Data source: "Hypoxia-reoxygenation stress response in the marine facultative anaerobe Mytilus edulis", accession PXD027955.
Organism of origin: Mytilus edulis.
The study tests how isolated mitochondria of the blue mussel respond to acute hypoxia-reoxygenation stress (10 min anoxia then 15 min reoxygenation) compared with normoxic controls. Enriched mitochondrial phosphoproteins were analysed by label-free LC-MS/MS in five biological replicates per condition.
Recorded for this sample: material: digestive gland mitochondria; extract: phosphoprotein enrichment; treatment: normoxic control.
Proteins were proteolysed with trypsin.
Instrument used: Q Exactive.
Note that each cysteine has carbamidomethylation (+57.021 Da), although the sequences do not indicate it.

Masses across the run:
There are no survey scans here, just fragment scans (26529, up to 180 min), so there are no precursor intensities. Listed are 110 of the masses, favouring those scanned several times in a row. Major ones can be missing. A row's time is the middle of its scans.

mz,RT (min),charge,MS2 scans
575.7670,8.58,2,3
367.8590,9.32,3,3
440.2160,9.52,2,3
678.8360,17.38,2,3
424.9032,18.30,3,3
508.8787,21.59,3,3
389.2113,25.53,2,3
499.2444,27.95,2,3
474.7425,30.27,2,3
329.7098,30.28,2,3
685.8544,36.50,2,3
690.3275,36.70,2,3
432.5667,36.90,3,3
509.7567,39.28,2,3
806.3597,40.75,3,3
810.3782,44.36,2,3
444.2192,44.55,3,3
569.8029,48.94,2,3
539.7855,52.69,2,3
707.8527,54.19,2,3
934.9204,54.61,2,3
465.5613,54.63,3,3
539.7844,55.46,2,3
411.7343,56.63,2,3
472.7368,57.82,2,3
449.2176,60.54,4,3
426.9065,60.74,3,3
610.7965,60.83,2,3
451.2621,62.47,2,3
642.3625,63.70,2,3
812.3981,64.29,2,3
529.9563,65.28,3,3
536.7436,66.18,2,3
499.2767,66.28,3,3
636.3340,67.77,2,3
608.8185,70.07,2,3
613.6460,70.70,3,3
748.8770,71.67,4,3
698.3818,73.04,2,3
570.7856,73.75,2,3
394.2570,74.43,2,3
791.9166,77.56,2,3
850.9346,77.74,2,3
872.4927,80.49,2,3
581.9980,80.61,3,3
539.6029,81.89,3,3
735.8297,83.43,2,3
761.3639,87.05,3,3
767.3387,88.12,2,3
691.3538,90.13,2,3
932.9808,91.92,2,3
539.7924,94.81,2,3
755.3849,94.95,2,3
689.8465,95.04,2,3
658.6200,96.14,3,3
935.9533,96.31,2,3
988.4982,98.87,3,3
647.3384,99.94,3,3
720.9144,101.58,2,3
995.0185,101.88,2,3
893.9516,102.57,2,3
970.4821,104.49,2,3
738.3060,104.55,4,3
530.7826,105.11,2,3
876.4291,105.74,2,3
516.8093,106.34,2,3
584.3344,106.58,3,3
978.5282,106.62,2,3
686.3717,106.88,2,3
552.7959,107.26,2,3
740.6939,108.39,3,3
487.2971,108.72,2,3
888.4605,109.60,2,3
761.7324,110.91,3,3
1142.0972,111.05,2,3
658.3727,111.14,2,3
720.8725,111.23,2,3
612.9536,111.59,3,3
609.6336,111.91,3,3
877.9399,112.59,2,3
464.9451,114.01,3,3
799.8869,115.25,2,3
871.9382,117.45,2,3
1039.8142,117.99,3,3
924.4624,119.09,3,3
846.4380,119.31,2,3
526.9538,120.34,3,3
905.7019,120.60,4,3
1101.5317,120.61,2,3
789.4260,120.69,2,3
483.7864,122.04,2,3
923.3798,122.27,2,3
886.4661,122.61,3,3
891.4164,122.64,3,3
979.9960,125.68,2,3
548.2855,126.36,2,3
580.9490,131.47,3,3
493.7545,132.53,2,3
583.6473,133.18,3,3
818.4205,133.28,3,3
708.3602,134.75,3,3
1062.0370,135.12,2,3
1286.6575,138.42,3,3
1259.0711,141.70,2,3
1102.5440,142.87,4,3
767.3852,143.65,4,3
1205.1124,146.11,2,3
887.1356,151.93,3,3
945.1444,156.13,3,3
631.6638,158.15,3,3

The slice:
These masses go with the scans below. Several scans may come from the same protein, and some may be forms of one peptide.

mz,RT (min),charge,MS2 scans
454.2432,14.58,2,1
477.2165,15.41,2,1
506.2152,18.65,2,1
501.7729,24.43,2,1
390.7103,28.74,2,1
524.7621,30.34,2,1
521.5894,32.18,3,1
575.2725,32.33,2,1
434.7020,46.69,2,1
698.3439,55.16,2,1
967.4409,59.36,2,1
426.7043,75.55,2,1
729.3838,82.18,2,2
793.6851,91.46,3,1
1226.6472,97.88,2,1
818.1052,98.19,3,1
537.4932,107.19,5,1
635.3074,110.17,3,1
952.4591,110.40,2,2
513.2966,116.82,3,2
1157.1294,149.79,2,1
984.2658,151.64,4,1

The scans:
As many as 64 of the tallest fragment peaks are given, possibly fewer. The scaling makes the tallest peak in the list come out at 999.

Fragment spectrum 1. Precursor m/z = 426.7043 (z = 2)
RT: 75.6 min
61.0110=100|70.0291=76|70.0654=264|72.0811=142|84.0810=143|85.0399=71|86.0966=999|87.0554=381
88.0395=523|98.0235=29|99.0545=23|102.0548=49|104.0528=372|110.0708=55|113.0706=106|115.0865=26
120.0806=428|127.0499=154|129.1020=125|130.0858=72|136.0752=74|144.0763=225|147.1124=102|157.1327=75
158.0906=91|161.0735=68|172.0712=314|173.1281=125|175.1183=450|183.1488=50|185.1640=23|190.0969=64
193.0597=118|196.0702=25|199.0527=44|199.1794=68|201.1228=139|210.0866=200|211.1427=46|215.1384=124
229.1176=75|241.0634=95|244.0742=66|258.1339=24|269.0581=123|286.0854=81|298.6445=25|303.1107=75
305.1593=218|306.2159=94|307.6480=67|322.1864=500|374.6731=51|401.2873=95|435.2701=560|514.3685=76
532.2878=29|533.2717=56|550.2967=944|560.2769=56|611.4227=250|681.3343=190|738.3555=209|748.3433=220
Candidates: {"NGMDIFR": "confident, 99%"}
Source protein: pyruvate carboxylase (MEDL_25754, A0A8S3RTJ0)
Ions assigned: imm L/I = 86.10, y4+ = 550.30, y3+ = 435.27, imm D = 88.04, y2+ = 322.19, y1+ = 175.12, imm F = 120.08, a1+ = 87.06, imm M = 104.05, b2+ = 172.07, a2+ = 144.08, y2-NH3+ = 305.16, y6+ = 738.36, y5+ = 681.33, int(DI-CO) = 201.12, y1-NH3+ = 158.09, b3-NH3+ = 286.09, int(DI) = 229.12, b3+ = 303.11, y4-NH3+ = 533.27, y4-H2O+ = 532.29

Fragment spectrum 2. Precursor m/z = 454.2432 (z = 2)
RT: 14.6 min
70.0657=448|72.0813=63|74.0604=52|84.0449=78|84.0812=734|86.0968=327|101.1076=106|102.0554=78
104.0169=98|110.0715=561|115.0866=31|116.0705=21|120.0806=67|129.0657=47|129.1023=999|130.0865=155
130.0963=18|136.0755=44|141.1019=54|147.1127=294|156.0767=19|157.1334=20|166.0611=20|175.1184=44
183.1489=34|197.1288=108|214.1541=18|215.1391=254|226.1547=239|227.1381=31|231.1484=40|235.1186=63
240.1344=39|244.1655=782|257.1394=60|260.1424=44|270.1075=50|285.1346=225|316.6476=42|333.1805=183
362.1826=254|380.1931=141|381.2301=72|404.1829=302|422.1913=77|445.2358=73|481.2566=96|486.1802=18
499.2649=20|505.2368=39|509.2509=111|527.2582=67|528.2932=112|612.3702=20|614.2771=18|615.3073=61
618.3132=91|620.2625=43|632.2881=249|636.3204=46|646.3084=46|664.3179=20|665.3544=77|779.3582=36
Candidates: {"ELHFHPK": "confident, 99%"}
Source protein: pyruvate carboxylase (MEDL_25754, A0A8S3RTJ0)
Ions assigned: y1-H2O+ = 129.10, y2+ = 244.17, imm K-NH3 = 84.08, imm H = 110.07, imm P = 70.07, imm L/I = 86.10, y1+ = 147.11, a2+ = 215.14, b3-H2O+ = 362.18, y2-H2O+ = 226.15, int(HF) = 285.13, y5++ = 333.18, y1-NH3+ = 130.09, b3+ = 380.19, y4+ = 528.29, b4-H2O+ = 509.25, imm K = 101.11, a1+ = 102.06, imm E-H2O = 84.04, int(HFH) = 422.19, y5+ = 665.35, precursor-H2O++ = 445.24, y3+ = 381.23, b4+ = 527.26, imm F = 120.08, int(HP) = 235.12, int(HF-CO) = 257.14, b5-H2O+ = 646.31, y2-NH3+ = 227.14, b5+ = 664.32, a4+ = 499.26

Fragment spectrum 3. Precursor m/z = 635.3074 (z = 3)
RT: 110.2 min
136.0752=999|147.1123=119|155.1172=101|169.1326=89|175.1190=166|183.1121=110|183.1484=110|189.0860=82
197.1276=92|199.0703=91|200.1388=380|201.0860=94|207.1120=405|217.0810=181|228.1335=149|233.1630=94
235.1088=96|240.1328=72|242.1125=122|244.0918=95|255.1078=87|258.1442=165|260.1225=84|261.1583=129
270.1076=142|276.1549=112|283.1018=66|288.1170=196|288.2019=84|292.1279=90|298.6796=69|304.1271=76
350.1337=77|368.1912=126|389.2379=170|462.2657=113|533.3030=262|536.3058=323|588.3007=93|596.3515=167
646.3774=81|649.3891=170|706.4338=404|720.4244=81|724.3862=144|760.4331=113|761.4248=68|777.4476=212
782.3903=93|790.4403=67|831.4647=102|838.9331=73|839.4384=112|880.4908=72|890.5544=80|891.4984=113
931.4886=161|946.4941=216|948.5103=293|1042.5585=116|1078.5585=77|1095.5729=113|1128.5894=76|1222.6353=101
Candidates: {"AYSEAESAFGNGALFLEK": "confident, 99%"}
Source protein: pyruvate carboxylase (MEDL_25754, A0A8S3RTJ0)
Ions assigned: imm Y = 136.08, a2+ = 207.11, y4+ = 536.31, y9+ = 948.51, y7+ = 777.45, int(SEA) = 288.12, int(SE) = 217.08, y5+ = 649.39, y3+ = 389.24, y2-H2O+ = 258.14, y9-NH3+ = 931.49, int(SEA-H2O) = 270.11, int(LF) = 261.16, y1+ = 147.11, y10+ = 1095.57, y8+ = 891.50, y2+ = 276.15, b2+ = 235.11, int(EA) = 201.09, int(LF-CO) = 233.16, int(SE-H2O) = 199.07, int(SE-CO) = 189.09, y6+ = 720.42, y10-NH3+ = 1078.56, b3-H2O+ = 304.13

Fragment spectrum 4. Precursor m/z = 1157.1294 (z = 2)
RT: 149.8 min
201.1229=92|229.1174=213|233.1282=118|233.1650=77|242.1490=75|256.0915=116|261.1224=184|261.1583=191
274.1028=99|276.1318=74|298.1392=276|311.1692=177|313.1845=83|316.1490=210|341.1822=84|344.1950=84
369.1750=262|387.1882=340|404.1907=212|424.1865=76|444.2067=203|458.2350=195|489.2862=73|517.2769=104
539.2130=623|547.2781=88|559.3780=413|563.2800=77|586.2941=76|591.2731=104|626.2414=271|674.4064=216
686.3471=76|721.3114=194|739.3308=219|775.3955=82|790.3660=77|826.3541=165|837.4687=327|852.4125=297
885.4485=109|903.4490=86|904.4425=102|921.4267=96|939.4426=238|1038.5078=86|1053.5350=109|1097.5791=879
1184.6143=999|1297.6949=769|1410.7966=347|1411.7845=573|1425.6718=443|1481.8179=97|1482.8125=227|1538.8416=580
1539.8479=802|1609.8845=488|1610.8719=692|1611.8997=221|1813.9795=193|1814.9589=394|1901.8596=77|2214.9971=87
Candidates: {"LDSALGFAGAIISPYYDSLLVK": "fairly confident, 90%"}
Source protein: pyruvate carboxylase (MEDL_25754, A0A8S3RTJ0)
Ions assigned: y10+ = 1184.61, y9+ = 1097.58, y14+ 13C = 1539.85, y11+ = 1297.69, int(PYYD) = 539.21, y14+ = 1538.84, y15+ = 1609.88, y5+ = 559.38, y12+ = 1410.80, b4+ = 387.19, y7+ = 837.47, b3-H2O+ = 298.14, int(PYYDS) = 626.24, b4-H2O+ = 369.18, int(PYYDSL) = 739.33, y6+ = 674.41, b2+ = 229.12, b3+ = 316.15, y17+ = 1813.98, int(PY) = 261.12, int(PY-CO) = 233.13, int(DSA-H2O) = 256.09, b10-H2O+ = 885.45, int(DSA) = 274.10, y13+ = 1481.82, a2+ = 201.12, b10+ = 903.45, int(AGAI) = 313.18, b8+ = 775.40, int(PYY) = 424.19, b7-H2O+ = 686.35, int(ALG) = 242.15, int(GFA) = 276.13

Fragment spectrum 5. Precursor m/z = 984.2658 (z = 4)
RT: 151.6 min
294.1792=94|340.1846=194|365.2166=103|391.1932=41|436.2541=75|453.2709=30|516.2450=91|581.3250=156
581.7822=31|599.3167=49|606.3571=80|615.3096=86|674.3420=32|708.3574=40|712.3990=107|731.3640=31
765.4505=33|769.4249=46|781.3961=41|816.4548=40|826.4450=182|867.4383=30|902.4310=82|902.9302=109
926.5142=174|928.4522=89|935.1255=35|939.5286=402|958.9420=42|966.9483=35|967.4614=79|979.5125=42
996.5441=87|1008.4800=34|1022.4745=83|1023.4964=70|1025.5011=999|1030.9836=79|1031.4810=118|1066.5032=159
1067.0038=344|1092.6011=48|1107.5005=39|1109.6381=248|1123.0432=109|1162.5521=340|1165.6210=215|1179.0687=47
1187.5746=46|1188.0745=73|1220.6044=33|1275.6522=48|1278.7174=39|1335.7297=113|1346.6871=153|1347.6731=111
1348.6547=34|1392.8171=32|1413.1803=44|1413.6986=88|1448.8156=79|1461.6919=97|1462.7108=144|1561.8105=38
Candidates: {"GLPPVAAYLNIPEIIQIAQENEVDAIHPGYGFLSER": "confident, 99%"}
Source protein: pyruvate carboxylase (MEDL_25754, A0A8S3RTJ0)
Ions assigned: y9+ = 1025.50, y19++ 13C = 1067.00, y10+ = 1162.55, b11+ = 1109.64, int(IPE) = 340.18, y19++ = 1066.50, int(PEIIQ) = 581.33, y12+ = 1346.69, y18++ 13C = 1031.48, b13+ = 1335.73, y16++ 13C = 902.93, y20++ = 1123.04, b4+ = 365.22, y13+ = 1461.69, int(PPV) = 294.18, y8+ = 928.45, b10+ = 996.54, y18-NH3++ = 1022.47, y16++ = 902.43, b7+ = 606.36, y18++ = 1030.98, b14+ = 1448.82, int(PPVAA) = 436.25, int(PPVAAY) = 599.32, b11-NH3+ = 1092.60, y11+ = 1275.65, b8+ = 769.42, b10-NH3+ = 979.51, y3+ = 391.19, y6+ = 708.36, y17++ = 966.95, y9-NH3+ = 1008.48, y13++ = 731.36, y10++ = 581.78, int(IPEI) = 453.27

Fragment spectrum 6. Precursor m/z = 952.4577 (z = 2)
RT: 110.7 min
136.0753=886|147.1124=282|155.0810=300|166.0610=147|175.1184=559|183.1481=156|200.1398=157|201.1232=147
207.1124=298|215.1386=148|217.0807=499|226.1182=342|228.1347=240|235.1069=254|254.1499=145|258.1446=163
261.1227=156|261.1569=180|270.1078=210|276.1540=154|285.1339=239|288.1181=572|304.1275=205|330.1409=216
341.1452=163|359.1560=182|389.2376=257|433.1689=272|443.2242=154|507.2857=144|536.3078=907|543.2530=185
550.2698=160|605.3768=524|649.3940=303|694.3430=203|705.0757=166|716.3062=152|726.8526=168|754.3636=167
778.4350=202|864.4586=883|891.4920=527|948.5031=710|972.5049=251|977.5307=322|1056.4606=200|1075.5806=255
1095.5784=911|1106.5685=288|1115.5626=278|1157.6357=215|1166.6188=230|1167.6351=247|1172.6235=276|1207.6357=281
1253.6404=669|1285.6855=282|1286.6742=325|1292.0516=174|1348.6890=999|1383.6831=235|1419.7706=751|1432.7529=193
The same neutral mass as scan 3, in a different charge state. Shared peaks include scan 3's y1+, y2+, y3+, y4+, y5+, y8+, y9+ and y10+.
Candidates: {"AYSEAESAFGNGALFLEK": "confident, 99%"}
Source protein: pyruvate carboxylase (MEDL_25754, A0A8S3RTJ0)
Ions assigned: y10+ = 1095.58, y4+ = 536.31, imm Y = 136.08, y9+ = 948.50, y12+ = 1253.64, int(SEA) = 288.12, y8+ = 891.49, y5+ = 649.39, a2+ = 207.11, y1+ = 147.11, b4-H2O+ = 433.17, y3+ = 389.24, b2+ = 235.11, y11+ = 1166.62, int(SEA-H2O) = 270.11, b3-H2O+ = 304.13, int(AESA) = 359.16, y2-H2O+ = 258.14, y2+ = 276.15

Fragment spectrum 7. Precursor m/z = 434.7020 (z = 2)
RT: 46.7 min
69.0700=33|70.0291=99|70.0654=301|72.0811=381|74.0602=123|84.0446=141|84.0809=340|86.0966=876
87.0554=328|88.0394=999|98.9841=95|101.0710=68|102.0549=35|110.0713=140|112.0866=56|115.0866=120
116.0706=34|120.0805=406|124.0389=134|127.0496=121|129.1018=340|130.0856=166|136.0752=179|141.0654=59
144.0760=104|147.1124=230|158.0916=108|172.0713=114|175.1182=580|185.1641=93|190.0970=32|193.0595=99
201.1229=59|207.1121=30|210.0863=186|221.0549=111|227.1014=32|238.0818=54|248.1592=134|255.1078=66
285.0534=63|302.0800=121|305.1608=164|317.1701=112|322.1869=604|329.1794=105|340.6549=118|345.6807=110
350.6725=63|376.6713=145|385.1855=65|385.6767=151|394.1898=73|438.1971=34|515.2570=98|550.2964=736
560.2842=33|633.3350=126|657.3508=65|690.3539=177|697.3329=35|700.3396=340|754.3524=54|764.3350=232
Compared with scan 1, this peptide measures about 16.00 Da heavier. Shared peaks include that scan's b2+, y1+, y2+ and y4+. Moved by the same mass: scan 1's y5+ to 697.33, y6+ to 754.35.
Candidates: {"NGM(+15.99)DIFR": "confident, 99%"}
Source protein: pyruvate carboxylase (MEDL_25754, A0A8S3RTJ0)
Ions assigned: imm D = 88.04, imm L/I = 86.10, y4+ = 550.30, y2+ = 322.19, y1+ = 175.12, imm F = 120.08, a1+ = 87.06, y6-CH4SO+ = 690.35, y2-NH3+ = 305.16, y5-CH4SO+ = 633.34, b3-NH3+ = 302.08, y5-NH3++ = 340.65, b2+ = 172.07, y1-NH3+ = 158.09, a2+ = 144.08, b3-CH4SO+ = 255.11, imm R-NH3 = 112.09, y6+ = 754.35, y5+ = 697.33

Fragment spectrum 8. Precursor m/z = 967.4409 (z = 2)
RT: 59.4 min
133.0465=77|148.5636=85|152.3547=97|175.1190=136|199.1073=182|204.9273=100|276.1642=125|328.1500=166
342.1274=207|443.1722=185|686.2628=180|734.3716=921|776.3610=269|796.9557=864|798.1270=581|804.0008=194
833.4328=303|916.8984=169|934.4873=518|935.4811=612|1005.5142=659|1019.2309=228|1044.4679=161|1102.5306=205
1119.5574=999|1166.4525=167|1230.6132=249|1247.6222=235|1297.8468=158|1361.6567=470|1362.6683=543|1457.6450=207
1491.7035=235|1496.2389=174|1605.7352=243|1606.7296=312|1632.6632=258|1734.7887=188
Candidates: {"TPEDENQNATVSEEITR at M+1": "confident, 99%"}
Source protein: Uncharacterized protein (MEDL_59211, A0A8S3ULT0)
Ions assigned: y10+ = 1119.56, y6+ = 734.37, y9+ = 1005.51, y12+ 13C = 1362.67, y8+ = 934.49, y12+ = 1361.66, y14+ 13C = 1606.73, y7+ = 833.43, y11-NH3+ = 1230.61, y14+ = 1605.74, y11+ = 1247.62, int(PED) = 342.13, y10-NH3+ = 1102.53, y15+ = 1734.79, b4+ = 443.17, b2+ = 199.11, b6+ = 686.26, b3+ = 328.15, y1+ = 175.12, y2+ = 276.16

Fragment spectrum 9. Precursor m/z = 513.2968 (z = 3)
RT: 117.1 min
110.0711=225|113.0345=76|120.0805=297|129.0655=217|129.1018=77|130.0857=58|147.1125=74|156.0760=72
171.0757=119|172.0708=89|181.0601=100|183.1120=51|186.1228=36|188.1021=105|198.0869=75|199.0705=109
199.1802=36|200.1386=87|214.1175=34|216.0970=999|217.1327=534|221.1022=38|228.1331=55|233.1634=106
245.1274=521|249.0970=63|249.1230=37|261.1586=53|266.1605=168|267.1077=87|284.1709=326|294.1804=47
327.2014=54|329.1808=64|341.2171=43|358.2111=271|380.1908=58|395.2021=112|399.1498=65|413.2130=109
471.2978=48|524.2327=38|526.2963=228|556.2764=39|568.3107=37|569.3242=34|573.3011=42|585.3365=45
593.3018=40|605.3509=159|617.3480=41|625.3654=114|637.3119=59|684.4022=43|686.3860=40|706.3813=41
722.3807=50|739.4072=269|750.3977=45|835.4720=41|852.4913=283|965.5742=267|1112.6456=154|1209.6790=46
Candidates: {"TNIPFLLNVLEHK": "confident, 99%"}
Source protein: pyruvate carboxylase (MEDL_25754, A0A8S3RTJ0)
Ions assigned: b2+ = 216.10, int(PF-CO) = 217.13, int(PF) = 245.13, y2+ = 284.17, imm F = 120.08, y7+ = 852.49, int(IPF) = 358.21, y6+ = 739.41, y8+ = 965.57, y4+ = 526.30, imm H = 110.07, y2-H2O+ = 266.16, y10++ = 605.35, y9+ = 1112.65, y5+ = 625.37, y3-H2O+ = 395.20, b2-NH3+ = 199.07, y3+ = 413.21, int(FL-CO) = 233.16, a2+ = 188.10, int(EH) = 267.11, int(NI-CO) = 200.14, y1-H2O+ = 129.10, b2-H2O+ = 198.09, y1+ = 147.11, b3+ = 329.18, int(EH-H2O) = 249.10, int(LEH) = 380.19, y1-NH3+ = 130.09, int(NI) = 228.13, int(LNV) = 327.20, int(FL) = 261.16, y6-NH3+ = 722.38, int(IPFL) = 471.30, int(PFLLN) = 585.34, int(PFLLNV) = 684.40, int(LLN) = 341.22, b5+ = 573.30, y7-NH3+ = 835.47, b6+ = 686.39, b5-NH3+ = 556.28, int(NV-CO) = 186.12, int(NV) = 214.12

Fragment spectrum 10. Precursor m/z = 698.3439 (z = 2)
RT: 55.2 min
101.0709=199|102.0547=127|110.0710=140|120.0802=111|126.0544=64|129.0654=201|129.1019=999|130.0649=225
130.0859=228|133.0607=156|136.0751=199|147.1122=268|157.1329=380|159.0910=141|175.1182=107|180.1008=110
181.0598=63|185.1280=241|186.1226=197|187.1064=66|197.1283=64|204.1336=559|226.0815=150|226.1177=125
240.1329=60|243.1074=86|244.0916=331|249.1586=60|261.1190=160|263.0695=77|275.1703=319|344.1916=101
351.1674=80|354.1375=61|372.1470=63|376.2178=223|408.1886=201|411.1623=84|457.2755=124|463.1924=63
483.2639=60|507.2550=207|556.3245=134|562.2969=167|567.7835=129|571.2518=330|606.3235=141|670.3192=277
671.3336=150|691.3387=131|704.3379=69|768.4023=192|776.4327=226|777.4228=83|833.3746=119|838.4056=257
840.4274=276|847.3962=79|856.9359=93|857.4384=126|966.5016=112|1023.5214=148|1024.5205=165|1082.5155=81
Candidates: {"ALENQGIVYGM(+15.99)GK": "fairly confident, 90%"}
Source protein: Uncharacterized protein (MEDL_59211, A0A8S3ULT0)
Ions assigned: y1-H2O+ = 129.10, y2+ = 204.13, a2+ = 157.13, y5+ = 571.25, y6+ = 670.32, y8+ = 840.43, y1+ = 147.11, b2+ = 185.13, y1-NH3+ = 130.09, y5-CH4SO+ = 507.26, y4+ = 408.19, imm Q = 101.07, imm Y = 136.08, y2-H2O+ = 186.12, y6-CH4SO+ = 606.32, imm E = 102.05, y4-CH4SO+ = 344.19, y10+ = 1082.52, y3+ = 351.17, y2-NH3+ = 187.11
Likely interfering peptide: GADQGKFEWTAGK [z=2] - b2+ = 129.07, b3+ = 244.09, y3+ = 275.17, b4+ = 372.15, y4+ = 376.22, y5+ = 562.30, y6+ = 691.34, b7+ = 704.34, b8+ = 833.37, y7+ = 838.41, y8+ = 966.50, y9+ = 1023.52

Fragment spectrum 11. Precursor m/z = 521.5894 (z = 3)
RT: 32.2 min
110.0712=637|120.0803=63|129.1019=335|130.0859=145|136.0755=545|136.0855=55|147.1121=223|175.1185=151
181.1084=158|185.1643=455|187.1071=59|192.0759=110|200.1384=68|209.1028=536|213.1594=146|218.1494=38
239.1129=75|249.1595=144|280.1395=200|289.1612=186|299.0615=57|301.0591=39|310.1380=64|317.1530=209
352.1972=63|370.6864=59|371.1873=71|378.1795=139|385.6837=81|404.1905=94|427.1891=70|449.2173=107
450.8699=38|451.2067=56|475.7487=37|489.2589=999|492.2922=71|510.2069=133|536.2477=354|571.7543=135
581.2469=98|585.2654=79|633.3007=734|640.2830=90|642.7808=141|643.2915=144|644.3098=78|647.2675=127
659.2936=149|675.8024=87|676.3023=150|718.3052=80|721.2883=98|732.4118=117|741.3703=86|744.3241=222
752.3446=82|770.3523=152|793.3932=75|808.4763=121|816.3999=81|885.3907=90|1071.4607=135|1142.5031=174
Candidates: {"VIAHAWDHPSACAK": "confident, 99%"}
Source protein: pyruvate carboxylase (MEDL_25754, A0A8S3RTJ0)
Ions assigned: y6+ = 633.30, imm H = 110.07, int(AH) = 209.10, a2+ = 185.16, y5+ = 536.25, y1-H2O+ = 129.10, y1+ = 147.11, y6++ = 317.15, int(AHA) = 280.14, y10+ = 1142.50, int(AH-CO) = 181.11, y7+ = 770.35, b2+ = 213.16, y1-NH3+ = 130.09, y3+ = 378.18, y10++ = 571.75, y9+ = 1071.46, int(HAWD) = 510.21, y4+ = 449.22, y11++ = 640.28, y8+ = 885.39, y12++ = 675.80, y7-H2O+ = 752.34, y7++ = 385.68, b7+ = 793.39, b5+ = 492.29, y11+++ = 427.19, y2-H2O+ = 200.14, y12+++ 13C = 451.21, y2+ = 218.15, y12+++ = 450.87

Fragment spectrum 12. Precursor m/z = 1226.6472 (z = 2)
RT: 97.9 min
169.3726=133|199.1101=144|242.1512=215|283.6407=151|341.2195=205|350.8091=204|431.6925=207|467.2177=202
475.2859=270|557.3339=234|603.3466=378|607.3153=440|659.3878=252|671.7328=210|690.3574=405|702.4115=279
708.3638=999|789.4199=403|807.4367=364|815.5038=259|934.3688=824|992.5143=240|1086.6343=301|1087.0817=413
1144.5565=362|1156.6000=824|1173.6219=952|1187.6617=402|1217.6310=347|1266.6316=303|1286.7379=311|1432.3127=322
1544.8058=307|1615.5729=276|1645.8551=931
Candidates: {"LQVEHTVTEEVTGVDLVQSQIK": "confident, 99%"}
Source protein: pyruvate carboxylase (MEDL_25754, A0A8S3RTJ0)
Ions assigned: b6+ = 708.36, y15+ = 1645.86, b5+ = 607.32, b6-H2O+ = 690.36, b7-H2O+ = 789.42, y11+ = 1187.66, y5+ = 603.35, b7+ = 807.44, precursor-H2O++ = 1217.63, y12+ = 1286.74, y14+ = 1544.81, y10+ = 1086.63, y6+ = 702.41, y4+ = 475.29, y7+ = 815.50, b2+ = 242.15, b3+ = 341.22

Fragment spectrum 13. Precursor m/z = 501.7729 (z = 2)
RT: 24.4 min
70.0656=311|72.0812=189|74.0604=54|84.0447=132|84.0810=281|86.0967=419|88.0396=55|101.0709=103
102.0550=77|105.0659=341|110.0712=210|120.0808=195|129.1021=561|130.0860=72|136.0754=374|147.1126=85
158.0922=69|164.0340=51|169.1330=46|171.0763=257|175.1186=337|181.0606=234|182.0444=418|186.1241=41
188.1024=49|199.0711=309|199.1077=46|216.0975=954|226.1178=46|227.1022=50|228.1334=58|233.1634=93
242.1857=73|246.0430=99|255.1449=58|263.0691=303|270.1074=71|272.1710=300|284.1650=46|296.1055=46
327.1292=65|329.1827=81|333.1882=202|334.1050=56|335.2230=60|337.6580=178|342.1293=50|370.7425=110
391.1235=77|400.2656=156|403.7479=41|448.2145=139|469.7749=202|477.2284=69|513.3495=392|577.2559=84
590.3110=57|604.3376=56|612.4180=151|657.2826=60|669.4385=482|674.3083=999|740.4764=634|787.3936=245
Candidates: {"DM(+15.99)AGVLKPR": "confident, 99%"}
Source protein: pyruvate carboxylase (MEDL_25754, A0A8S3RTJ0)
Ions assigned: y7+ = 740.48, y6+ = 669.44, imm L/I = 86.10, y4+ = 513.35, y1+ = 175.12, imm P = 70.07, b2-CH4SO+ = 199.07, b2+ = 263.07, y2+ = 272.17, imm K-NH3 = 84.08, precursor-CH4SO++ = 469.77, imm V = 72.08, y3+ = 400.27, y5+ = 612.42, y7++ = 370.74, b4+ = 391.12, b3-CH4SO+ = 270.11, y1-NH3+ = 158.09, b4-CH4SO+ = 327.13, y6++ = 335.22, y2-NH3+ = 255.14, int(AGV) = 228.13, b3+ = 334.11, a1+ = 88.04

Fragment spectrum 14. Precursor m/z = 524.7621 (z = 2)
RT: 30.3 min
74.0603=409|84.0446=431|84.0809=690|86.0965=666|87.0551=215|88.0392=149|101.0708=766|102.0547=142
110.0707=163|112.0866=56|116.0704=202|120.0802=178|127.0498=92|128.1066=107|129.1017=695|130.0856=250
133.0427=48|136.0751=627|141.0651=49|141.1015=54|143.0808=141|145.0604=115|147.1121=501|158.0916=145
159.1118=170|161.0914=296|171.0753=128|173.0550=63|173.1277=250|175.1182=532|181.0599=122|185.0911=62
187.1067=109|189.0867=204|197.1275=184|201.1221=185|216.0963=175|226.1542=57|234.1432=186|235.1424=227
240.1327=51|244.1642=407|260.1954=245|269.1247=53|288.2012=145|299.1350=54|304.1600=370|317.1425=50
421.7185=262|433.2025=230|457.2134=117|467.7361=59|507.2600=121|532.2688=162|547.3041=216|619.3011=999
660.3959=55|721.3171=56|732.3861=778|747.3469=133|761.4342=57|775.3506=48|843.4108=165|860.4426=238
Candidates: {"TSQLSVEER": "fairly confident, 90%"}
Source protein: Uncharacterized protein (MEDL_59211, A0A8S3ULT0)
Ions assigned: y5+ = 619.30, y6+ = 732.39, imm Q = 101.07, imm L/I = 86.10, y1+ = 175.12, imm E-H2O = 84.04, a1+ = 74.06, y2+ = 304.16, a2+ = 161.09, y7-H2O++ = 421.72, y7+ = 860.44, y3+ = 433.20, b2+ = 189.09, y7-NH3+ = 843.41, y4+ = 532.27, y1-NH3+ = 158.09, imm E = 102.05, b2-H2O+ = 171.08, imm R-NH3 = 112.09, b3-H2O+ = 299.14, b3+ = 317.14

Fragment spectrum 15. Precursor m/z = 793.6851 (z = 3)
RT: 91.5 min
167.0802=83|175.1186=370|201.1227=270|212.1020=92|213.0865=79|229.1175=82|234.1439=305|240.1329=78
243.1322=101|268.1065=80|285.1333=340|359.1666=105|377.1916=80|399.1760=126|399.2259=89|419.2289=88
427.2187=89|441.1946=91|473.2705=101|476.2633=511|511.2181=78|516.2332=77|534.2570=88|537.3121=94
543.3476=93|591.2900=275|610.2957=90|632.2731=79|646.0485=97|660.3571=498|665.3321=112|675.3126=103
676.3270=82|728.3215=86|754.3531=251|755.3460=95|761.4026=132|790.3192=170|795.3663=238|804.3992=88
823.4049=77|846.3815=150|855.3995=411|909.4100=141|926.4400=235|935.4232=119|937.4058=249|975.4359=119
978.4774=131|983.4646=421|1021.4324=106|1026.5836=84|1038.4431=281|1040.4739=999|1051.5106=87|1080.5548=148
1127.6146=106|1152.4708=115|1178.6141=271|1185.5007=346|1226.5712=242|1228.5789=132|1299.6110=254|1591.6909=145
Candidates: {"FHNLYSM(+15.99)ENWGGATYDVAMR at M+1": "confident, 99%"}
Source protein: pyruvate carboxylase (MEDL_25754, A0A8S3RTJ0)
Ions assigned: y10+ = 1040.47, y4+ = 476.26, y9+ = 983.46, y7+ = 855.40, y1+ = 175.12, b2+ = 285.13, b8+ = 1038.44, y5+ = 591.29, y6+ = 754.35, y11+ = 1226.57, y8+ = 926.44, b3+ = 399.18, b9+ = 1152.47, b5+ = 675.31, y3+ = 377.19, int(LYSM(+15.99)) = 511.22

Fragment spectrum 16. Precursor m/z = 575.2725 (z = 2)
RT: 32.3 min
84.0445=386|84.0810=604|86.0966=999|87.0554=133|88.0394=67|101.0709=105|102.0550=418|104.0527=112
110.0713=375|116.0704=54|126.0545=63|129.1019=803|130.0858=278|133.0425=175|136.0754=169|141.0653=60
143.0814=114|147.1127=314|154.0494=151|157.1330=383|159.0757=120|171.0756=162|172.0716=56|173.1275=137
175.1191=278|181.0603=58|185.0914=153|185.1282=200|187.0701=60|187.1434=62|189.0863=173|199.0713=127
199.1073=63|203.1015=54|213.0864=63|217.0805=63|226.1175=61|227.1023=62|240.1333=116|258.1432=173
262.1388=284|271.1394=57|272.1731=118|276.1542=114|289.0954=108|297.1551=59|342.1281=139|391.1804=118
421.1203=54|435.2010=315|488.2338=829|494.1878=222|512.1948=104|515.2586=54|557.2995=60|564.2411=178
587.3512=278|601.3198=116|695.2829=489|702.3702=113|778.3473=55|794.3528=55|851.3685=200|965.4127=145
Candidates: {"LANGVMECQK": "confident, 99%"}
Source protein: Alpha-mannosidase (MEDL_35784, A0A8S3SUM0)
Ions assigned: imm L/I = 86.10, y1-H2O+ = 129.10, imm K-NH3 = 84.08, y5+ = 695.28, imm E = 102.06, imm E-H2O = 84.04, a2+ = 157.13, y3+ = 435.20, y1+ = 147.11, y1-NH3+ = 130.09, b2+ = 185.13, y7+ = 851.37, y4+ = 564.24, imm C(cam) = 133.04, y2-NH3+ = 258.14, y8+ = 965.41, imm N = 87.06, imm M = 104.05, imm Q = 101.07, int(NGV) = 271.14, y6+ = 794.35, int(MEC) = 421.12

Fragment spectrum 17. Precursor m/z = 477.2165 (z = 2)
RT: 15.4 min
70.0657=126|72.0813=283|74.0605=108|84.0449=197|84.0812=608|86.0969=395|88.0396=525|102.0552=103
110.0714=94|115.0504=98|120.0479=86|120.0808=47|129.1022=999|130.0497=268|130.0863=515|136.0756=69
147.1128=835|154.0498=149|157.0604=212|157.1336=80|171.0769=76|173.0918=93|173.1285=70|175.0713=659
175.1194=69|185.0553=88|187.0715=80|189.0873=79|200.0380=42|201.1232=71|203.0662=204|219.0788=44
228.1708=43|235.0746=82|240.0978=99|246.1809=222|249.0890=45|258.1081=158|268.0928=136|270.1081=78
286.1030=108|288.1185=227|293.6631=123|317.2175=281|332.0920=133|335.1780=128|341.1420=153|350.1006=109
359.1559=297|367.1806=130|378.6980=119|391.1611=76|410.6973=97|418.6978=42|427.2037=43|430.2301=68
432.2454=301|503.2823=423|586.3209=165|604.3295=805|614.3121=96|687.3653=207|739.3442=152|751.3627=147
Candidates: {"DSM(+15.99)TADAVK": "confident, 99%"}
Source protein: pyruvate carboxylase (MEDL_25754, A0A8S3RTJ0)
Ions assigned: y1-H2O+ = 129.10, y1+ = 147.11, y6+ = 604.33, a2+ = 175.07, imm K-NH3 = 84.08, a1+ = 88.04, y1-NH3+ = 130.09, y5+ = 503.28, y4+ = 432.25, int(TADA) = 359.16, imm V = 72.08, y3+ = 317.22, int(TAD) = 288.12, y2+ = 246.18, y7-CH4SO+ = 687.37, b2+ = 203.07, y6-H2O+ = 586.32, int(ADA) = 258.11, y7+ = 751.36, b3-H2O+ = 332.09, y7-H2O++ = 367.18, y6-H2O++ = 293.66, b3+ = 350.10, imm T = 74.06, b3-CH4SO+ = 286.10, y8-H2O++ = 410.70, int(TA) = 173.09, b2-H2O+ = 185.06, int(SM(+15.99)) = 235.07, int(AD) = 187.07, int(TAD-H2O) = 270.11, int(M(+15.99)T) = 249.09, y2-H2O+ = 228.17

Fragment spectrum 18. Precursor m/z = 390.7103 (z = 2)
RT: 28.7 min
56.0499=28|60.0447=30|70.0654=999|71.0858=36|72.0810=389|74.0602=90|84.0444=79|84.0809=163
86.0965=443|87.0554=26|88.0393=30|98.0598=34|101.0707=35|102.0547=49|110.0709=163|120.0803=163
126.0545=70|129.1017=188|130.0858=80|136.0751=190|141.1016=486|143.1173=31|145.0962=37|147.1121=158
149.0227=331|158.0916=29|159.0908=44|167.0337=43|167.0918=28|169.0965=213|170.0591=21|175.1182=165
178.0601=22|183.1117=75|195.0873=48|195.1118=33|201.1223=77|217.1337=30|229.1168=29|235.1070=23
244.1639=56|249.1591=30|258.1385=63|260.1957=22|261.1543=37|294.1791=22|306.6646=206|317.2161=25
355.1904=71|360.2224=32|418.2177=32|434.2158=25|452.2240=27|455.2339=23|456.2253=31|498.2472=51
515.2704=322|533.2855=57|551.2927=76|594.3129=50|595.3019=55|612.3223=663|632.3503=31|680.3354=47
Candidates: {"APPPGWR": "confident, 99%"}
Source protein: pyruvate carboxylase (MEDL_25754, A0A8S3RTJ0)
Ions assigned: imm P = 70.07, y5+ = 612.32, a2+ = 141.10, y4+ = 515.27, b2+ = 169.10, y5++ = 306.66, y1+ = 175.12, y6++ = 355.19, y4++ = 258.14, y5-NH3+ = 595.30, y4-NH3+ = 498.25, imm W = 159.09, int(PP) = 195.11, y3+ = 418.22, y1-NH3+ = 158.09

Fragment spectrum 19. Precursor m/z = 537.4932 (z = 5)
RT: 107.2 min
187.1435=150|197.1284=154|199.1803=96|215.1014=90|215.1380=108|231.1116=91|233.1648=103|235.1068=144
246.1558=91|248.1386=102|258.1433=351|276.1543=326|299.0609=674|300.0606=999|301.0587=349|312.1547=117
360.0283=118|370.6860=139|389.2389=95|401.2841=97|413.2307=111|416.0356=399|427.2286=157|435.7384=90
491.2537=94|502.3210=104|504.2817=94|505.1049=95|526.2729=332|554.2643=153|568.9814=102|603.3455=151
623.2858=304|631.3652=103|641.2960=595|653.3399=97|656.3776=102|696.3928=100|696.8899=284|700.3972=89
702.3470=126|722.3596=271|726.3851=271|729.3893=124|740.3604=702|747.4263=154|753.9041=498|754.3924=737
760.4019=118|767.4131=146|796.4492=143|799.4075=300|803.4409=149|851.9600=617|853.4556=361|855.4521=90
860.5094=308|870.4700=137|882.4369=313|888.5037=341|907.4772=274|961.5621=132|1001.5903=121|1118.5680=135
Candidates: {"VN(+0.98)GRPGASLQPVDFDKIKEELIEK": "fairly confident, 95%"}
Source protein: pyruvate carboxylase (MEDL_25754, A0A8S3RTJ0)
Ions assigned: b8+ = 740.36, y14++ = 851.96, y12++ = 753.90, b9+ = 853.46, y2-H2O+ = 258.14, y7+ = 888.50, y2+ = 276.15, y15-NH3++ = 907.48, b8-H2O+ = 722.36, b9++ = 427.23, y13++ = 803.44, b8++ = 370.69, int(PVDFDK) = 702.35, y8+ = 1001.59, y6+ = 760.40, int(PVD) = 312.15, y4+ = 502.32, y5+ = 631.37, y11++ = 696.39, b7+ = 653.34, y3+ = 389.24, b10++ = 491.25, int(FDKI) = 504.28, b2+ = 215.10

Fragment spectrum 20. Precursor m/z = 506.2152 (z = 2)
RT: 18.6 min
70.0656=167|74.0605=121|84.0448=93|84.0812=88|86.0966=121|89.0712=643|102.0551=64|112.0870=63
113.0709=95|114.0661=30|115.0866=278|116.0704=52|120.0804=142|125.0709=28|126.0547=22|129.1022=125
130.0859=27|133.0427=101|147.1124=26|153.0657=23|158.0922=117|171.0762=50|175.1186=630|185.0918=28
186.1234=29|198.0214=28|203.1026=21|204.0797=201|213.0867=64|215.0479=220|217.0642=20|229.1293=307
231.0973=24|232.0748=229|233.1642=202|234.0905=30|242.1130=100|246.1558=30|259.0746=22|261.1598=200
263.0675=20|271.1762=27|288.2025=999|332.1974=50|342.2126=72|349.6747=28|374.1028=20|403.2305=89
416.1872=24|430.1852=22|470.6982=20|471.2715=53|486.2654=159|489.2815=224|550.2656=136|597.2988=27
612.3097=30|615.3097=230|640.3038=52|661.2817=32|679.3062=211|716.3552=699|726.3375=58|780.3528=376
Candidates: {"ACTEM(+15.99)DIR": "confident, 99%"}
Source protein: pyruvate carboxylase (MEDL_25754, A0A8S3RTJ0)
Ions assigned: y2+ = 288.20, y6-CH4SO+ = 716.36, y1+ = 175.12, y6+ = 780.35, y5-CH4SO+ = 615.31, b2+ = 232.07, y5+ = 679.31, a2+ = 204.08, y4-CH4SO+ = 486.27, y4+ = 550.27, imm L/I = 86.10, imm T = 74.06, y1-NH3+ = 158.09, imm C(cam) = 133.04, imm E-H2O = 84.04, y3+ = 403.23, imm E = 102.06, imm R-NH3 = 112.09, y2-NH3+ = 271.18, y7++ = 470.70

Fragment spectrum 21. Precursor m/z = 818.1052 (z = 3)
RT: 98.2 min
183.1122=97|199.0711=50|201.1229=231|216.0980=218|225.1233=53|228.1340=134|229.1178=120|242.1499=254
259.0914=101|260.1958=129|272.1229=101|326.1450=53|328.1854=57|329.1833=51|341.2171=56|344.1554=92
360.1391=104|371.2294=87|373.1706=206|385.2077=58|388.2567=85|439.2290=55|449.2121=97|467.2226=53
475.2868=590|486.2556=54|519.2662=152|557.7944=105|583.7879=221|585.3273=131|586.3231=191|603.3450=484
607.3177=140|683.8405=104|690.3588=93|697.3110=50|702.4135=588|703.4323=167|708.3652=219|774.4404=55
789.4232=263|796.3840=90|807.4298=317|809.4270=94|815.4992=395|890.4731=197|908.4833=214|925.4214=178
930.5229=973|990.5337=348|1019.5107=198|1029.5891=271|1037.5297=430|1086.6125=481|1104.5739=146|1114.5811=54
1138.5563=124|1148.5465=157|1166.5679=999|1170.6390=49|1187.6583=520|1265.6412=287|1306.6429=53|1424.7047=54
The same neutral mass as scan 12, at another charge and at about the same time. Recurring here: that scan's b6+, b7+, y4+, y5+, y6+, y7+, y10+ and y11+.
Candidates: {"LQVEHTVTEEVTGVDLVQSQIK": "confident, 99%"}
Source protein: pyruvate carboxylase (MEDL_25754, A0A8S3RTJ0)
Ions assigned: b10+ = 1166.57, y8+ = 930.52, y4+ = 475.29, y6+ = 702.41, y11+ = 1187.66, y5+ = 603.35, y10+ = 1086.61, b9+ = 1037.53, y7+ = 815.50, b7+ = 807.43, b11+ = 1265.64, y9+ = 1029.59, b7-H2O+ = 789.42, b2+ = 242.15, int(TV) = 201.12, b10++ = 583.79, b6+ = 708.37, int(QS) = 216.10, b8+ = 908.48, int(TGVD) = 373.17, b9-H2O+ = 1019.51, b8-H2O+ = 890.47, y5-NH3+ = 586.32, b10-H2O+ = 1148.55, b9++ = 519.27, b5+ = 607.32, int(QV) = 228.13, y5-H2O+ = 585.33, y2+ = 260.20, int(VE) = 229.12, int(TEE) = 360.14, b12++ = 683.84, int(GVD) = 272.12, int(EE) = 259.09, int(TV-H2O) = 183.11, b6-H2O+ = 690.36, int(QSQ) = 344.16, y3-NH3+ = 371.23, y3+ = 388.26, int(GVDL) = 385.21, int(VDL) = 328.19, b3+ = 341.22, int(HTVT) = 439.23, b2-NH3+ = 225.12, int(VEHT) = 467.22, int(QSQ-H2O) = 326.15, int(SQI) = 329.18, y11-NH3+ = 1170.64

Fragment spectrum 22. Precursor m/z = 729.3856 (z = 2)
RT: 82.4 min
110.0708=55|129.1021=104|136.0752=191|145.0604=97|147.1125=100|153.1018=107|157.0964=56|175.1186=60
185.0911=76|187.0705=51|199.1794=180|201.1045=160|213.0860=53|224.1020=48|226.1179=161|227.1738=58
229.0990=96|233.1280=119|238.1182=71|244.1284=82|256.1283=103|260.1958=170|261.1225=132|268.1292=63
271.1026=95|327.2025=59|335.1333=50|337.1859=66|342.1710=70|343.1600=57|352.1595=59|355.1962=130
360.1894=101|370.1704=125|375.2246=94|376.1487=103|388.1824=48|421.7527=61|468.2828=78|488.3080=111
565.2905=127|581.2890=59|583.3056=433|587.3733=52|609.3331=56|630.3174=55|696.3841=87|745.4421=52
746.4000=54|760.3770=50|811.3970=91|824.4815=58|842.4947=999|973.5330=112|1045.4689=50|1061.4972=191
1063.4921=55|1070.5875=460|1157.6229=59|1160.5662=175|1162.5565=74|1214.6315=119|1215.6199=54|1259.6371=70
Candidates: {"GSVGSPMPGTVIDIK": "confident, 99%"}
Source protein: pyruvate carboxylase (MEDL_25754, A0A8S3RTJ0)
Ions assigned: y8+ = 842.49, y10+ = 1070.59, int(PGTVID) = 583.31, y2+ = 260.20, b3-H2O+ = 226.12, int(PM-CO) = 201.10, int(PGTV) = 355.20, b5-H2O+ = 370.17, y12+ = 1214.63, y9+ = 973.53, y4+ = 488.31, y1-H2O+ = 129.10, int(PGT) = 256.13, a5+ = 360.19, y1+ = 147.11, b2+ = 145.06, int(PM) = 229.10, y3+ = 375.22, b3+ = 244.13, int(PGTVI) = 468.28, int(SP) = 185.09, int(PGT-H2O) = 238.12, y8++ = 421.75, y11+ = 1157.62, y8-H2O+ = 824.48, int(VG) = 157.10, y5+ = 587.37, y7+ = 745.44, b5+ = 388.18

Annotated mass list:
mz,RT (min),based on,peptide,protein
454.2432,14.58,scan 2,ELHFHPK,pyruvate carboxylase (A0A8S3RTJ0)
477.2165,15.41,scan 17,DSM(+15.99)TADAVK,pyruvate carboxylase (A0A8S3RTJ0)
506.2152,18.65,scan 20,ACTEM(+15.99)DIR,pyruvate carboxylase (A0A8S3RTJ0)
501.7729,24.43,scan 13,DM(+15.99)AGVLKPR,pyruvate carboxylase (A0A8S3RTJ0)
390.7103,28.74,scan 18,APPPGWR,pyruvate carboxylase (A0A8S3RTJ0)
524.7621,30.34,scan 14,TSQLSVEER,Uncharacterized protein (A0A8S3ULT0)
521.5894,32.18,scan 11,VIAHAWDHPSACAK,pyruvate carboxylase (A0A8S3RTJ0)
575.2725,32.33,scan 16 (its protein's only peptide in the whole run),LANGVMECQK,Alpha-mannosidase (A0A8S3SUM0) (rests on one peptide)
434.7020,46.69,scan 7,NGM(+15.99)DIFR,pyruvate carboxylase (A0A8S3RTJ0)
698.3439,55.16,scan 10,ALENQGIVYGM(+15.99)GK,Uncharacterized protein (A0A8S3ULT0)
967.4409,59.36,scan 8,TPEDENQNATVSEEITR at M+1,Uncharacterized protein (A0A8S3ULT0)
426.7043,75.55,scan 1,NGMDIFR,pyruvate carboxylase (A0A8S3RTJ0)
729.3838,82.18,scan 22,GSVGSPMPGTVIDIK,pyruvate carboxylase (A0A8S3RTJ0)
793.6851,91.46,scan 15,FHNLYSM(+15.99)ENWGGATYDVAMR at M+1,pyruvate carboxylase (A0A8S3RTJ0)
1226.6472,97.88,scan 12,LQVEHTVTEEVTGVDLVQSQIK,pyruvate carboxylase (A0A8S3RTJ0)
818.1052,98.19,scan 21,LQVEHTVTEEVTGVDLVQSQIK,pyruvate carboxylase (A0A8S3RTJ0)
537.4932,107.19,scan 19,VN(+0.98)GRPGASLQPVDFDKIKEELIEK,pyruvate carboxylase (A0A8S3RTJ0)
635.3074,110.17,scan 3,AYSEAESAFGNGALFLEK,pyruvate carboxylase (A0A8S3RTJ0)
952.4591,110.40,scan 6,AYSEAESAFGNGALFLEK,pyruvate carboxylase (A0A8S3RTJ0)
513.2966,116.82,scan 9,TNIPFLLNVLEHK,pyruvate carboxylase (A0A8S3RTJ0)
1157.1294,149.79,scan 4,LDSALGFAGAIISPYYDSLLVK,pyruvate carboxylase (A0A8S3RTJ0)
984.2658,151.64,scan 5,GLPPVAAYLNIPEIIQIAQENEVDAIHPGYGFLSER,pyruvate carboxylase (A0A8S3RTJ0)

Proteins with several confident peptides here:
- Scans 1, 2, 3, 4, 5, 6, 7, 9, 11, 12, 13, 15, 17, 18, 19, 20, 21 and 22: 15 peptides of pyruvate carboxylase (MEDL_25754, A0A8S3RTJ0). These scans cover residues 70-77, 104-139, 235-252, 304-312, 344-365, 422-457, 472-484, 581-587, 643-662, 714-720, 787-795, 1029-1052, 1152-1158 and 1165-1179 of its 1237 residues.
- Scans 8, 10 and 14: 3 peptides of Uncharacterized protein (MEDL_59211, A0A8S3ULT0). These scans cover residues 254-266, 274-290 and 454-462 of its 513 residues.